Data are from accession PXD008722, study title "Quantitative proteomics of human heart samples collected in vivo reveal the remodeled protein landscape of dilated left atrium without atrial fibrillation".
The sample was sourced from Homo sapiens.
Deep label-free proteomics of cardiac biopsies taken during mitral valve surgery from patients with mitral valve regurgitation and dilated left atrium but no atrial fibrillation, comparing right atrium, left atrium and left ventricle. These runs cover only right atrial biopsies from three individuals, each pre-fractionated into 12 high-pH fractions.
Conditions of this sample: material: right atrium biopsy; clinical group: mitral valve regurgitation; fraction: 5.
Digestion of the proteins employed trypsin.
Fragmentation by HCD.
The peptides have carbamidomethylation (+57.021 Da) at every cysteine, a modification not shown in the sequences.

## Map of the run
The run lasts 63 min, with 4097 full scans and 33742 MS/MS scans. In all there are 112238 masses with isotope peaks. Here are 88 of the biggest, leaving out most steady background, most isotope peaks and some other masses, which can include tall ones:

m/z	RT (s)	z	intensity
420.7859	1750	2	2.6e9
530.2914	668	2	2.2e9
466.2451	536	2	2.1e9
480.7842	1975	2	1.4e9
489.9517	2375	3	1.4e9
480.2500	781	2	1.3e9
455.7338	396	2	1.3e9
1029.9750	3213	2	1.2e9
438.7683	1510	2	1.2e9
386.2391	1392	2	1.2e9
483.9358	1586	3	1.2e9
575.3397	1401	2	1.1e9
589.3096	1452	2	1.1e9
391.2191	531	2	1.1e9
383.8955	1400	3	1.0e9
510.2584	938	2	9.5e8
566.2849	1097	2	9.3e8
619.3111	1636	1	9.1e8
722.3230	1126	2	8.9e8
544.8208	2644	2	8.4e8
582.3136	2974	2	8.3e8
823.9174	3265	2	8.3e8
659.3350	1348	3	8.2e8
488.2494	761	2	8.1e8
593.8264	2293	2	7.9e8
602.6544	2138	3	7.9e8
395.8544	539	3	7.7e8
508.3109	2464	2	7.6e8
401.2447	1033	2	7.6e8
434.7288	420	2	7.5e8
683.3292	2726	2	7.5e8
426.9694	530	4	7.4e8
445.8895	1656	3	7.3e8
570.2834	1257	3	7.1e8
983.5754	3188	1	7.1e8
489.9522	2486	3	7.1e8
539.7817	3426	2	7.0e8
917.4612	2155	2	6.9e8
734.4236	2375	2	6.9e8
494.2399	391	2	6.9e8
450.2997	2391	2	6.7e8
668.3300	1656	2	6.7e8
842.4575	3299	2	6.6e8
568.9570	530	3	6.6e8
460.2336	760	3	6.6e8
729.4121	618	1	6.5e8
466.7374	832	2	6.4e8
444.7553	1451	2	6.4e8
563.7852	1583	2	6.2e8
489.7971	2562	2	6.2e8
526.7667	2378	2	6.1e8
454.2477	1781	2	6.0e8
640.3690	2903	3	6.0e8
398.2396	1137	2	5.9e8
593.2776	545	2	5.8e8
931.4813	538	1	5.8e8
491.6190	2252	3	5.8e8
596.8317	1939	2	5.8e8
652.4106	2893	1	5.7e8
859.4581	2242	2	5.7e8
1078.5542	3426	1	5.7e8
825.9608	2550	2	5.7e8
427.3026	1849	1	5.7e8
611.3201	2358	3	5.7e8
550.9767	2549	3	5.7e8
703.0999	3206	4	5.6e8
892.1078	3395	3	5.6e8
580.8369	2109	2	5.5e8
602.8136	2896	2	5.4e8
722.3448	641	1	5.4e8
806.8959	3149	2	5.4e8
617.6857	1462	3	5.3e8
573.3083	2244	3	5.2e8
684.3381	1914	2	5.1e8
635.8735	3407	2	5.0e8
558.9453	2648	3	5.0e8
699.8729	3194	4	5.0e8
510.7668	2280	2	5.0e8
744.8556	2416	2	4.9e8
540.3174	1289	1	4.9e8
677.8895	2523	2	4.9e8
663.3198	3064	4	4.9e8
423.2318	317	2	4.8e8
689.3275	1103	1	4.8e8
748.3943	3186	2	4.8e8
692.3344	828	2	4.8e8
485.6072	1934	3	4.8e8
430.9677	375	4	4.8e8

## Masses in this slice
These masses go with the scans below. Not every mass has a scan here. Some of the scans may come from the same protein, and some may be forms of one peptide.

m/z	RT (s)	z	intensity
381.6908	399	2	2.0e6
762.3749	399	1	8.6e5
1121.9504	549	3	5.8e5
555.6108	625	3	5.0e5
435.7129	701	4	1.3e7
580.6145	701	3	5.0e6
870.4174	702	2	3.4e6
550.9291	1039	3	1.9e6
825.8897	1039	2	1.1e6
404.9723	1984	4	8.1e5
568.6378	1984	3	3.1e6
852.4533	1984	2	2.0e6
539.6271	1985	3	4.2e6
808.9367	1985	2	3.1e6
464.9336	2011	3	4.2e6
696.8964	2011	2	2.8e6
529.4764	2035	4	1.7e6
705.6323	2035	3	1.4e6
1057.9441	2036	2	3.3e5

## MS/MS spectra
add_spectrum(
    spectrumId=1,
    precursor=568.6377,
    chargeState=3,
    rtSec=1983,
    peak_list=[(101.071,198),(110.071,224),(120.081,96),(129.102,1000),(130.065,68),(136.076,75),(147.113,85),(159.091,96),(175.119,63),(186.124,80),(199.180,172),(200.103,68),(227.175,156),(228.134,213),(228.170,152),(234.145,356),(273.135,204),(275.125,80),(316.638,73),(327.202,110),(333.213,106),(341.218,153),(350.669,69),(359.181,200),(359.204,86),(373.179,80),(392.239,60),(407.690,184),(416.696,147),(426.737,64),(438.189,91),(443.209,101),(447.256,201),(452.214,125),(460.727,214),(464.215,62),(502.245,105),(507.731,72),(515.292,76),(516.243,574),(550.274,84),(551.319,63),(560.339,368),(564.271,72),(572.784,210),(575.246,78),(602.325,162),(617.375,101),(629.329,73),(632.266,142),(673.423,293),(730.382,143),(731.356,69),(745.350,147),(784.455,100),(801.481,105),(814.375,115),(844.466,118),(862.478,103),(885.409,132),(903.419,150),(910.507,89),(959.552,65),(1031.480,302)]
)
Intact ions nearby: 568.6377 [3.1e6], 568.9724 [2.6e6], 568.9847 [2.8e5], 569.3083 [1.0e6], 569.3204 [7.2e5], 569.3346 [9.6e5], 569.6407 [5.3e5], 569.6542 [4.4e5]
Candidate: NWHHGLSAQILNVKS (high, 99%)
Fragment matches: imm Q = 101.07 | imm H = 110.07 | imm W = 159.09 | int. IL-28 = 199.18 | int. AQ = 200.10 | int. IL = 227.18 | int. LN = 228.13 | int. VK = 228.17 | y2 = 234.15 | a2 = 273.14 | int. HH = 275.13 | b5^2 = 316.64 | int. LNV = 327.20 | y3 = 333.21 | int. ILN = 341.22 | b6^2 = 373.18 | y7-18^2 = 392.24 | b7-18^2 = 407.69 | b7^2 = 416.70 | b3 = 438.19 | b8-18^2 = 443.21 | y4 = 447.26 | b8^2 = 452.21 | b9-17^2 = 507.73 | b9^2 = 516.24 | y5 = 560.34 | b10-17^2 = 564.27 | b10^2 = 572.78 | b4 = 575.25 | b11^2 = 629.33 | b5 = 632.27 | y6 = 673.42 | b6 = 745.35 | y7-17 = 784.46 | y7 = 801.48 | b7-18 = 814.38 | b8-18 = 885.41 | b8 = 903.42 | y9 = 959.55 | b9 = 1031.48

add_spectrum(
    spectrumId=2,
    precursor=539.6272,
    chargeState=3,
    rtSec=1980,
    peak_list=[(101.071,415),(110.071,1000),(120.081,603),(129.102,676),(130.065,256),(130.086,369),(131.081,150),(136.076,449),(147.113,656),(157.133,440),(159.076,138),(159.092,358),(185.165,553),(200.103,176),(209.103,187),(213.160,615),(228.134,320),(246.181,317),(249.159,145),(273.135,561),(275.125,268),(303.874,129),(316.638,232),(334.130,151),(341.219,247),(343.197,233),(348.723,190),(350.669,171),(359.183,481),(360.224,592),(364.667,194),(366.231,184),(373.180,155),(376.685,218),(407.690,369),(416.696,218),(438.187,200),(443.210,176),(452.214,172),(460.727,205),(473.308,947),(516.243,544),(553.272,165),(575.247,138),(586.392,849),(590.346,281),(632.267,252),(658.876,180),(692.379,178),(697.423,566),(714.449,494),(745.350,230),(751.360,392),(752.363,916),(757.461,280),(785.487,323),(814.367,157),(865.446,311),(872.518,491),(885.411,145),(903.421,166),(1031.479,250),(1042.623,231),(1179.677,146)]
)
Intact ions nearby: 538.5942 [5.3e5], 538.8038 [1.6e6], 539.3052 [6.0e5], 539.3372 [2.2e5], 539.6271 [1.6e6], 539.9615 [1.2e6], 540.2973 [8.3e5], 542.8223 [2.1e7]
Compared with scan 1, this peptide measures about 87.03 Da lighter. The peaks in common include that scan's b5^2, b6, b6^2, b7^2, b8, b8^2, b9 and b9^2. Shifted by that mass: scan 1's y2 to 147.11 (y1 here), y3 to 246.18 (y2 here), y4 to 360.22 (y3 here), y5 to 473.31 (y4 here), y6 to 586.39 (y5 here).
Candidate: NWHHGLSAQILNVK (high, 99%)
Fragment matches: imm Q = 101.07 | imm H = 110.07 | y1-18 = 129.10 | y1-17 = 130.09 | int. SA-28 = 131.08 | y1 = 147.11 | int. SA = 159.08 | imm W = 159.09 | int. AQ = 200.10 | int. LN = 228.13 | y2 = 246.18 | a2 = 273.14 | int. HH = 275.13 | b5^2 = 316.64 | int. ILN = 341.22 | y3-17 = 343.20 | y3 = 360.22 | b6-17^2 = 364.67 | b6^2 = 373.18 | b7-18^2 = 407.69 | b7^2 = 416.70 | b3 = 438.19 | b8-18^2 = 443.21 | b8^2 = 452.21 | y4 = 473.31 | b9^2 = 516.24 | b4 = 575.25 | y5 = 586.39 | y11^2 = 590.35 | b5 = 632.27 | y12^2 = 658.88 | y6-17 = 697.42 | y6 = 714.45 | b6 = 745.35 | y7 = 785.49 | b7-18 = 814.37 | y8 = 872.52 | b8-18 = 885.41 | b8 = 903.42 | b9 = 1031.48 | y10 = 1042.62 | y11 = 1179.68

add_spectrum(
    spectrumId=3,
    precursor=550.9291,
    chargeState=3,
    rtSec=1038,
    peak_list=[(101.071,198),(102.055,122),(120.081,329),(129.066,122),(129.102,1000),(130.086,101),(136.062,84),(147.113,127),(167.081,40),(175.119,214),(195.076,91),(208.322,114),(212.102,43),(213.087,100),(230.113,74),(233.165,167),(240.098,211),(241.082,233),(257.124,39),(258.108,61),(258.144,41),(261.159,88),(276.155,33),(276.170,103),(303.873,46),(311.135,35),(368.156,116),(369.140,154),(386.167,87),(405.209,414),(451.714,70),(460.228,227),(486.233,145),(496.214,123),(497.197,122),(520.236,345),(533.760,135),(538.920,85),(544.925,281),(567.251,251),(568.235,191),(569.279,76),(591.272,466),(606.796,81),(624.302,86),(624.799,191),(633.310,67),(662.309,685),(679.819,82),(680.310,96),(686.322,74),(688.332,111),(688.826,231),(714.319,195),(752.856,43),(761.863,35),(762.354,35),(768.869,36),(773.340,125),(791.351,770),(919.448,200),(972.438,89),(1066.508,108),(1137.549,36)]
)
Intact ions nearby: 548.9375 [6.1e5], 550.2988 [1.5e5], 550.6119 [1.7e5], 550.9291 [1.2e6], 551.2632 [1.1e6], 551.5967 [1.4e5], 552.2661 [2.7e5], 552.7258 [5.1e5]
Candidate: QEQQAFKEAADTER (high, 99%)
Fragment matches: a1 = 101.07 | imm E = 102.06 | imm F = 120.08 | y1 = 175.12 | a2 = 230.11 | b2-18 = 240.10 | b2-17 = 241.08 | int. QQ = 257.12 | b2 = 258.11 | int. KE = 258.14 | int. FK = 276.17 | b3-18 = 368.16 | b3-17 = 369.14 | b3 = 386.17 | y3 = 405.21 | y8-17^2 = 451.71 | y8^2 = 460.23 | b8-18^2 = 486.23 | b4-18 = 496.21 | b4-17 = 497.20 | y4 = 520.24 | y9^2 = 533.76 | p-18^3 = 544.93 | b5-18 = 567.25 | b5-17 = 568.24 | y10^2 = 569.28 | y5 = 591.27 | y11-18^2 = 624.30 | y11-17^2 = 624.80 | y11^2 = 633.31 | y6 = 662.31 | y12-18^2 = 688.33 | y12-17^2 = 688.83 | b6-18 = 714.32 | y13-18^2 = 752.86 | y13^2 = 761.86 | y7-18 = 773.34 | y7 = 791.35 | y8 = 919.45 | b8-17 = 972.44 | y9 = 1066.51 | y10 = 1137.55

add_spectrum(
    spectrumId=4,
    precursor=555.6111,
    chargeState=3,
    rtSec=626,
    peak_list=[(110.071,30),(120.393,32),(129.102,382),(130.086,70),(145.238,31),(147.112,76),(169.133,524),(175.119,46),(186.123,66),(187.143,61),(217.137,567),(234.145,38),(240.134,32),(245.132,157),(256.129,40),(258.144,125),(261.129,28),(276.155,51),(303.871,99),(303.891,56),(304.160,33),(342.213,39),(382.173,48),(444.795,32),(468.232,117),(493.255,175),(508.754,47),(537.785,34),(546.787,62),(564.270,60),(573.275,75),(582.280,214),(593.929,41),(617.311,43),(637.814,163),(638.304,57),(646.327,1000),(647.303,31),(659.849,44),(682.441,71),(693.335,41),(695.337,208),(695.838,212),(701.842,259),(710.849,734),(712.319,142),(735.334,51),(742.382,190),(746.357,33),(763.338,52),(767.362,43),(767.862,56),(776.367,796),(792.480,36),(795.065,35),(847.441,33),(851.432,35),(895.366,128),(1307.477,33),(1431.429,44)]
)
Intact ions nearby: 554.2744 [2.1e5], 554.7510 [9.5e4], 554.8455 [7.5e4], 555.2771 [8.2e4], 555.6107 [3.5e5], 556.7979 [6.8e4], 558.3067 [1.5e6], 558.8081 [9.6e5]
Candidate: LMEPHRPERQDEK (high, 99%)
Fragment matches: imm H = 110.07 | y1-18 = 129.10 | y1-17 = 130.09 | y1 = 147.11 | a2 = 217.14 | b2 = 245.13 | y2-18 = 258.14 | y2 = 276.16 | int. PHRPE = 617.31 | y10^2 = 646.33 | b11^2 = 695.34 | b11^2 iso1 = 695.84 | y11-18^2 = 701.84 | y11^2 = 710.85 | y12-18^2 = 767.36 | y12-17^2 = 767.86 | y12^2 = 776.37

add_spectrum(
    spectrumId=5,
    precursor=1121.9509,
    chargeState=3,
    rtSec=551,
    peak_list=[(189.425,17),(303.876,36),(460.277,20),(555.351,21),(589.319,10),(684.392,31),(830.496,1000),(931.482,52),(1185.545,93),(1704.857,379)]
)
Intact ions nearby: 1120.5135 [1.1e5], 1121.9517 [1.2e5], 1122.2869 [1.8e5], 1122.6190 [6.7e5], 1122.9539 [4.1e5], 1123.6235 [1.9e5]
Candidate: unknown

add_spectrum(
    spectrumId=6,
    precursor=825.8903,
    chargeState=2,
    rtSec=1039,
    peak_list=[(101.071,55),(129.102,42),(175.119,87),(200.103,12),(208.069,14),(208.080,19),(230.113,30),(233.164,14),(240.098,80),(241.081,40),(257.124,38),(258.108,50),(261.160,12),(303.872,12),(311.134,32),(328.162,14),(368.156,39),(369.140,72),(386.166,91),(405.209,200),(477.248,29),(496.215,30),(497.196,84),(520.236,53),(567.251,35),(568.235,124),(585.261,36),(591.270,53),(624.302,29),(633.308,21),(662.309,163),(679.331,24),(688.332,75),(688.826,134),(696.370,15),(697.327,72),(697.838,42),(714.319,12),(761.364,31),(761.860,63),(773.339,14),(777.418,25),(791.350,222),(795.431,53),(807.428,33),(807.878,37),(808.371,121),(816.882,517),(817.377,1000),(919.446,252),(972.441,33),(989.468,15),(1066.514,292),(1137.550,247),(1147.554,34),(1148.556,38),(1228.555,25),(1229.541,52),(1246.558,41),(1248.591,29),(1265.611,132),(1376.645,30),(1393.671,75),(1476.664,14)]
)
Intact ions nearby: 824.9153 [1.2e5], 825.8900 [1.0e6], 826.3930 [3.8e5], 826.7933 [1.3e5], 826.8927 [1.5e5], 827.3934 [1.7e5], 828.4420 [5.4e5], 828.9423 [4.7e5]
The same neutral mass as scan 3, at another charge and at about the same time. Shared peaks include scan 3's y5, y6, y7, y8, y9, y10, y11^2 and y13^2.
Candidate: QEQQAFKEAADTER (high, 99%)
Fragment matches: a1 = 101.07 | y1 = 175.12 | int. QA = 200.10 | a2 = 230.11 | b2-18 = 240.10 | b2-17 = 241.08 | int. QQ = 257.12 | b2 = 258.11 | int. QQA = 328.16 | b3-18 = 368.16 | b3-17 = 369.14 | b3 = 386.17 | y3 = 405.21 | b4-18 = 496.22 | b4-17 = 497.20 | y4 = 520.24 | b5-18 = 567.25 | b5-17 = 568.24 | b5 = 585.26 | y5 = 591.27 | y11-18^2 = 624.30 | y11^2 = 633.31 | y6 = 662.31 | y12-18^2 = 688.33 | y12-17^2 = 688.83 | b6-18 = 714.32 | y13^2 = 761.86 | y7-18 = 773.34 | y7 = 791.35 | p-18^2 = 816.88 | p-17^2 = 817.38 | y8 = 919.45 | b8-17 = 972.44 | b8 = 989.47 | y9 = 1066.51 | y10 = 1137.55 | b11-18 = 1228.56 | b11-17 = 1229.54 | b11 = 1246.56 | y11-17 = 1248.59 | y11 = 1265.61 | y12-17 = 1376.65 | y12 = 1393.67 | b13 = 1476.66

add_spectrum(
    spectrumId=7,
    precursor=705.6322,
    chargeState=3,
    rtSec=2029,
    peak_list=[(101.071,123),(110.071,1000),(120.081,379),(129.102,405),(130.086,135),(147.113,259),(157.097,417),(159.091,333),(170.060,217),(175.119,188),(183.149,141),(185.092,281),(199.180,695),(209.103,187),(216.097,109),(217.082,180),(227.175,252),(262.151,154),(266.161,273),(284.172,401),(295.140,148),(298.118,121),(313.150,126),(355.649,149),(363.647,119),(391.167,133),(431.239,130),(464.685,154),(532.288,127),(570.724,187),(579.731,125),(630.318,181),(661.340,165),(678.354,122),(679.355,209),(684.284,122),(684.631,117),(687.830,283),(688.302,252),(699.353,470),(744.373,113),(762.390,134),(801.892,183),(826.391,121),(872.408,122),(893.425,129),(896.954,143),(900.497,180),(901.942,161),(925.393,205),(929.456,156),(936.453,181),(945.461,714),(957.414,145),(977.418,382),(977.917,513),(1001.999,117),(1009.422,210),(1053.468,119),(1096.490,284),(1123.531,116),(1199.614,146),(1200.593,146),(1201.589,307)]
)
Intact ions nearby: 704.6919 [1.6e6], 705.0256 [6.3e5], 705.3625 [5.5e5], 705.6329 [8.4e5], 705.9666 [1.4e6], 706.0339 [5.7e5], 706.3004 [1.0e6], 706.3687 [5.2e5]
Candidate: PSQMEHAM[+15.9949]ETMM[+15.9949]FTFHK (fairly high, 85%); alternatively PSQM[+15.9949]EHAMETMM[+15.9949]FTFHK (very low, 5%); alternatively PSQMEHAM[+15.9949]ETM[+15.9949]MFTFHK (very low, 5%)
Fragment matches, assuming the first: imm Q = 101.07 | imm H = 110.07 | imm F = 120.08 | y1-18 = 129.10 | y1-17 = 130.09 | y1 = 147.11 | a2 = 157.10 | b2 = 185.09 | y2-18 = 266.16 | y2 = 284.17 | b3-18 = 295.14 | b3 = 313.15 | b6^2 = 355.65 | b7^2 = 391.17 | y3 = 431.24 | b8^2 = 464.69 | y4 = 532.29 | b10-18^2 = 570.72 | b10^2 = 579.73 | y5-18 = 661.34 | y5 = 679.36 | y6-64 = 762.39 | y6 = 826.39 | y16-64^2 = 977.42 | y16-64^2 iso1 = 977.92 | y16^2 = 1009.42

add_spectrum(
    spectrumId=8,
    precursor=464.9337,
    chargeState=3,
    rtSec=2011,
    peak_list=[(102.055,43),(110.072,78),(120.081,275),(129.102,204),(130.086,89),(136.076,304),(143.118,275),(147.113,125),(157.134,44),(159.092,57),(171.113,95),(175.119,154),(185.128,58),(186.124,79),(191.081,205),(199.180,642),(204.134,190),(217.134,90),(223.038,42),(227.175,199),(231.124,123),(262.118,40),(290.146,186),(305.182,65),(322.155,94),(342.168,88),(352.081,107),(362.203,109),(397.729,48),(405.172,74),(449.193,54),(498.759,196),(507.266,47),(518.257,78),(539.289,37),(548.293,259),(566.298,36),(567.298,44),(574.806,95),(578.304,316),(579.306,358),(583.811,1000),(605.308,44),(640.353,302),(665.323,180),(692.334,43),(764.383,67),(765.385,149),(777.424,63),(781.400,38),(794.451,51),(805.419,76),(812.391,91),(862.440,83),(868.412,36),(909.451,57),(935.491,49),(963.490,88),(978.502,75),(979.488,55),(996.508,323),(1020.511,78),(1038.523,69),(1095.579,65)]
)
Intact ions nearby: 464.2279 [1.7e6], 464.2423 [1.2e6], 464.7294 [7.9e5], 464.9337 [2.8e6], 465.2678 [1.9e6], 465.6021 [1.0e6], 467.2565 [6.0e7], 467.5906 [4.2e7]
Candidate: LLAVSDRYLGTGK (high, 99%)
Fragment matches: y1-18 = 129.10 | y1-17 = 130.09 | imm Y = 136.08 | int. AV-28 = 143.12 | y1 = 147.11 | int. LA-28 = 157.13 | int. AV = 171.11 | int. LA = 185.13 | y2-18 = 186.12 | a2 = 199.18 | y2 = 204.13 | b2 = 227.18 | y3 = 305.18 | y4 = 362.20 | y7^2 = 397.73 | y9^2 = 498.76 | y10-18^2 = 539.29 | y10^2 = 548.29 | y11-18^2 = 574.81 | y11^2 = 583.81 | y12^2 = 640.35 | y7-17 = 777.42 | y7 = 794.45 | y9-18 = 978.50 | y9-17 = 979.49 | y9 = 996.51 | y10 = 1095.58

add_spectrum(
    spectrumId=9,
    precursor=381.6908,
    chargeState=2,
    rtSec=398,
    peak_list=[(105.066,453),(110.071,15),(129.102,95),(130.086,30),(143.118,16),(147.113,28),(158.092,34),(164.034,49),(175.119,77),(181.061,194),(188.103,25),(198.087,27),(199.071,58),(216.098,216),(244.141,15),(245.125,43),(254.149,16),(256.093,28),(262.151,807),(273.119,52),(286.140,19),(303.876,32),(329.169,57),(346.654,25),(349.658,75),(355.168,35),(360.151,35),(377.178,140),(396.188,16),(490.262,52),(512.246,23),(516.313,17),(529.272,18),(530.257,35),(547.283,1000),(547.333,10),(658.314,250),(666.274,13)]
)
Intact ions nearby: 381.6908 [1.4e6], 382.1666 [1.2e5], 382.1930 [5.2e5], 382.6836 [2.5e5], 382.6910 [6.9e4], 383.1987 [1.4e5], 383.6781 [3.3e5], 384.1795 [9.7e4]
Candidate: SQGLDSR (high, 99%)
Fragment matches: y1-17 = 158.09 | y1 = 175.12 | a2 = 188.10 | b2-18 = 198.09 | b2-17 = 199.07 | b2 = 216.10 | y2-18 = 244.14 | a3 = 245.13 | b3-17 = 256.09 | y2 = 262.15 | b3 = 273.12 | int. GLD = 286.14 | y6-18^2 = 329.17 | y3-17 = 360.15 | y3 = 377.18 | y4 = 490.26 | y5-18 = 529.27 | y5-17 = 530.26 | y5 = 547.28 | y6-17 = 658.31

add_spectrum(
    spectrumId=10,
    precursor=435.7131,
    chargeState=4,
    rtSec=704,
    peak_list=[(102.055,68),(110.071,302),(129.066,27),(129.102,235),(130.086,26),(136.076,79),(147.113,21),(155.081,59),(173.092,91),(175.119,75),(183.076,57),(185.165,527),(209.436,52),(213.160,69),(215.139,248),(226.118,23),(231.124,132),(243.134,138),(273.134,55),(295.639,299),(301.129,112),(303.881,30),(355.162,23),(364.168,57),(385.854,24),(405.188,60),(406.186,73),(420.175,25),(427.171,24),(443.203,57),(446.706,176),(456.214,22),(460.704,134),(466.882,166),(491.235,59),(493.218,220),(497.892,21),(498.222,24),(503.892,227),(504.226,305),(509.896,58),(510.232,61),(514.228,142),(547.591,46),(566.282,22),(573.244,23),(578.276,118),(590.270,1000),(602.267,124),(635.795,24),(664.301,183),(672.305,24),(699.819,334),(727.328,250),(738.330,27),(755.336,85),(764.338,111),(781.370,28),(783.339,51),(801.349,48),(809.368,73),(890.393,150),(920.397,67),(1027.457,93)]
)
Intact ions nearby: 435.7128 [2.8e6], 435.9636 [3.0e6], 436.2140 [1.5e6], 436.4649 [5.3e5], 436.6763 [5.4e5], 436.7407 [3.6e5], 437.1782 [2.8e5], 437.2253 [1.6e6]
Candidate: VLEAGDKHYHPSCAR (high, 99%)
Fragment matches: imm E = 102.06 | imm H = 110.07 | int. AG = 129.07 | imm Y = 136.08 | y1 = 175.12 | a2 = 185.17 | b2 = 213.16 | int. LE-28 = 215.14 | int. LE = 243.13 | int. HY-28 = 273.13 | y5^2 = 295.64 | int. HY = 301.13 | y6-18^2 = 355.16 | y6^2 = 364.17 | y9^3 = 385.85 | y3 = 406.19 | y11^3 = 443.20 | y12^3 = 466.88 | y4 = 493.22 | y13^3 = 509.90 | y13^3 iso1 = 510.23 | y8^2 = 514.23 | y14^3 = 547.59 | int. KHYH = 566.28 | y5-17 = 573.24 | y9^2 = 578.28 | y5 = 590.27 | y10^2 = 635.80 | y11^2 = 664.30 | y12^2 = 699.82 | y6 = 727.33 | y13-18^2 = 755.34 | y13^2 = 764.34 | y7 = 890.39 | y8 = 1027.46

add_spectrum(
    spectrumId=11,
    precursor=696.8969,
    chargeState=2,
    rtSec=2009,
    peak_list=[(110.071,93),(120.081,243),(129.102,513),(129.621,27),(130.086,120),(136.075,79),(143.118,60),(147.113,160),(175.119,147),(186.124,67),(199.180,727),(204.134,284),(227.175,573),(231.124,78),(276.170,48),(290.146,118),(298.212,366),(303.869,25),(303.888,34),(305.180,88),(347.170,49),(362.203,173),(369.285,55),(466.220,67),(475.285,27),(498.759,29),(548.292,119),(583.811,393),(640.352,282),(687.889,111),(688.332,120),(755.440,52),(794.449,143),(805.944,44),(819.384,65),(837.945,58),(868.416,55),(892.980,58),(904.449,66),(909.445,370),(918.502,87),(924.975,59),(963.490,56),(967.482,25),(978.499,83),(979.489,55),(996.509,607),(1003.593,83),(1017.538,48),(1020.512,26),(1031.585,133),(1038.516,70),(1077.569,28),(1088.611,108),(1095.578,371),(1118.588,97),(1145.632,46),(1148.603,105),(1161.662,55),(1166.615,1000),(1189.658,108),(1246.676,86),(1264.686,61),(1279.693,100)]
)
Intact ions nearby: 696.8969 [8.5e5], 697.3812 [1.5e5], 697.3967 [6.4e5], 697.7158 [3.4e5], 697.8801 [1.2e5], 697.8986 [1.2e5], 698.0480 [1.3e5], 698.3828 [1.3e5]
The same neutral mass as scan 8, in a different charge state and at about the same time. The peaks in common include that scan's y4, y7, y9, y9^2, y10, y10^2, y11^2 and y12^2.
Candidate: LLAVSDRYLGTGK (high, 99%)
Fragment matches: y1-18 = 129.10 | y1-17 = 130.09 | imm Y = 136.08 | y1 = 147.11 | y2-18 = 186.12 | a2 = 199.18 | y2 = 204.13 | b2 = 227.18 | b3 = 298.21 | y3 = 305.18 | y4 = 362.20 | y5 = 475.29 | y9^2 = 498.76 | y10^2 = 548.29 | y11^2 = 583.81 | y12^2 = 640.35 | p-18^2 = 687.89 | b7 = 755.44 | y7 = 794.45 | b8 = 918.50 | y9-18 = 978.50 | y9-17 = 979.49 | y9 = 996.51 | a9 = 1003.59 | b9 = 1031.59 | y10-18 = 1077.57 | b10 = 1088.61 | y10 = 1095.58 | y11-18 = 1148.60 | a11 = 1161.66 | y11 = 1166.62 | b11 = 1189.66 | b12 = 1246.68 | y12 = 1279.69

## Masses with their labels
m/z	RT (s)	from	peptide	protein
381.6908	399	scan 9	SQGLDSR	CKAP4
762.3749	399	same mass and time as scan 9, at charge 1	SQGLDSR	CKAP4
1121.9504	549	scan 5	not assigned	-
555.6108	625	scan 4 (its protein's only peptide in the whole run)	LMEPHRPERQDEK	PPM1F (rests on one peptide)
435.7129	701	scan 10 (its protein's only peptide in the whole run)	VLEAGDKHYHPSCAR	ABLIM1 (rests on one peptide)
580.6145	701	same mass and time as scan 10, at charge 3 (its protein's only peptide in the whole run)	VLEAGDKHYHPSCAR	ABLIM1 (rests on one peptide)
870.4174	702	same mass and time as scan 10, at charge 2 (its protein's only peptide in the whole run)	VLEAGDKHYHPSCAR	ABLIM1 (rests on one peptide)
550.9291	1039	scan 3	QEQQAFKEAADTER	CKAP4
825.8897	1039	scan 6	QEQQAFKEAADTER	CKAP4
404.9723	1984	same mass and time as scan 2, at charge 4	NWHHGLSAQILNVK	LDB3
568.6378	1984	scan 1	NWHHGLSAQILNVKS	LDB3
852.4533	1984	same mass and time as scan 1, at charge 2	NWHHGLSAQILNVKS	LDB3
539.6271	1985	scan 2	NWHHGLSAQILNVK	LDB3
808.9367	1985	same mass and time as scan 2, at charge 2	NWHHGLSAQILNVK	LDB3
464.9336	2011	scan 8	LLAVSDRYLGTGK	PITRM1
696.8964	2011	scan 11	LLAVSDRYLGTGK	PITRM1
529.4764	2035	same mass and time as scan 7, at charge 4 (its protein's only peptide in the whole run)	PSQMEHAM[+15.9949]ETMM[+15.9949]FTFHK (site uncertain)	S100A10 (rests on one peptide)
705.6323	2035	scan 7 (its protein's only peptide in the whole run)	PSQMEHAM[+15.9949]ETMM[+15.9949]FTFHK (site uncertain)	S100A10 (rests on one peptide)
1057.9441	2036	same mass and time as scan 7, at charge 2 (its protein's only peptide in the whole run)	PSQMEHAM[+15.9949]ETMM[+15.9949]FTFHK (site uncertain)	S100A10 (rests on one peptide)

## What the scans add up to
- Scans 1 and 2: 2 peptides of Isoform 4 of LIM domain-binding protein 3 (LDB3, O75112-4). These scans cover residues 384-398 of its 398 residues.
- Scans 3, 6 and 9: 2 peptides of Cytoskeleton-associated protein 4 (CKAP4, Q07065). These scans cover residues 333-346 and 406-412 of its 602 residues.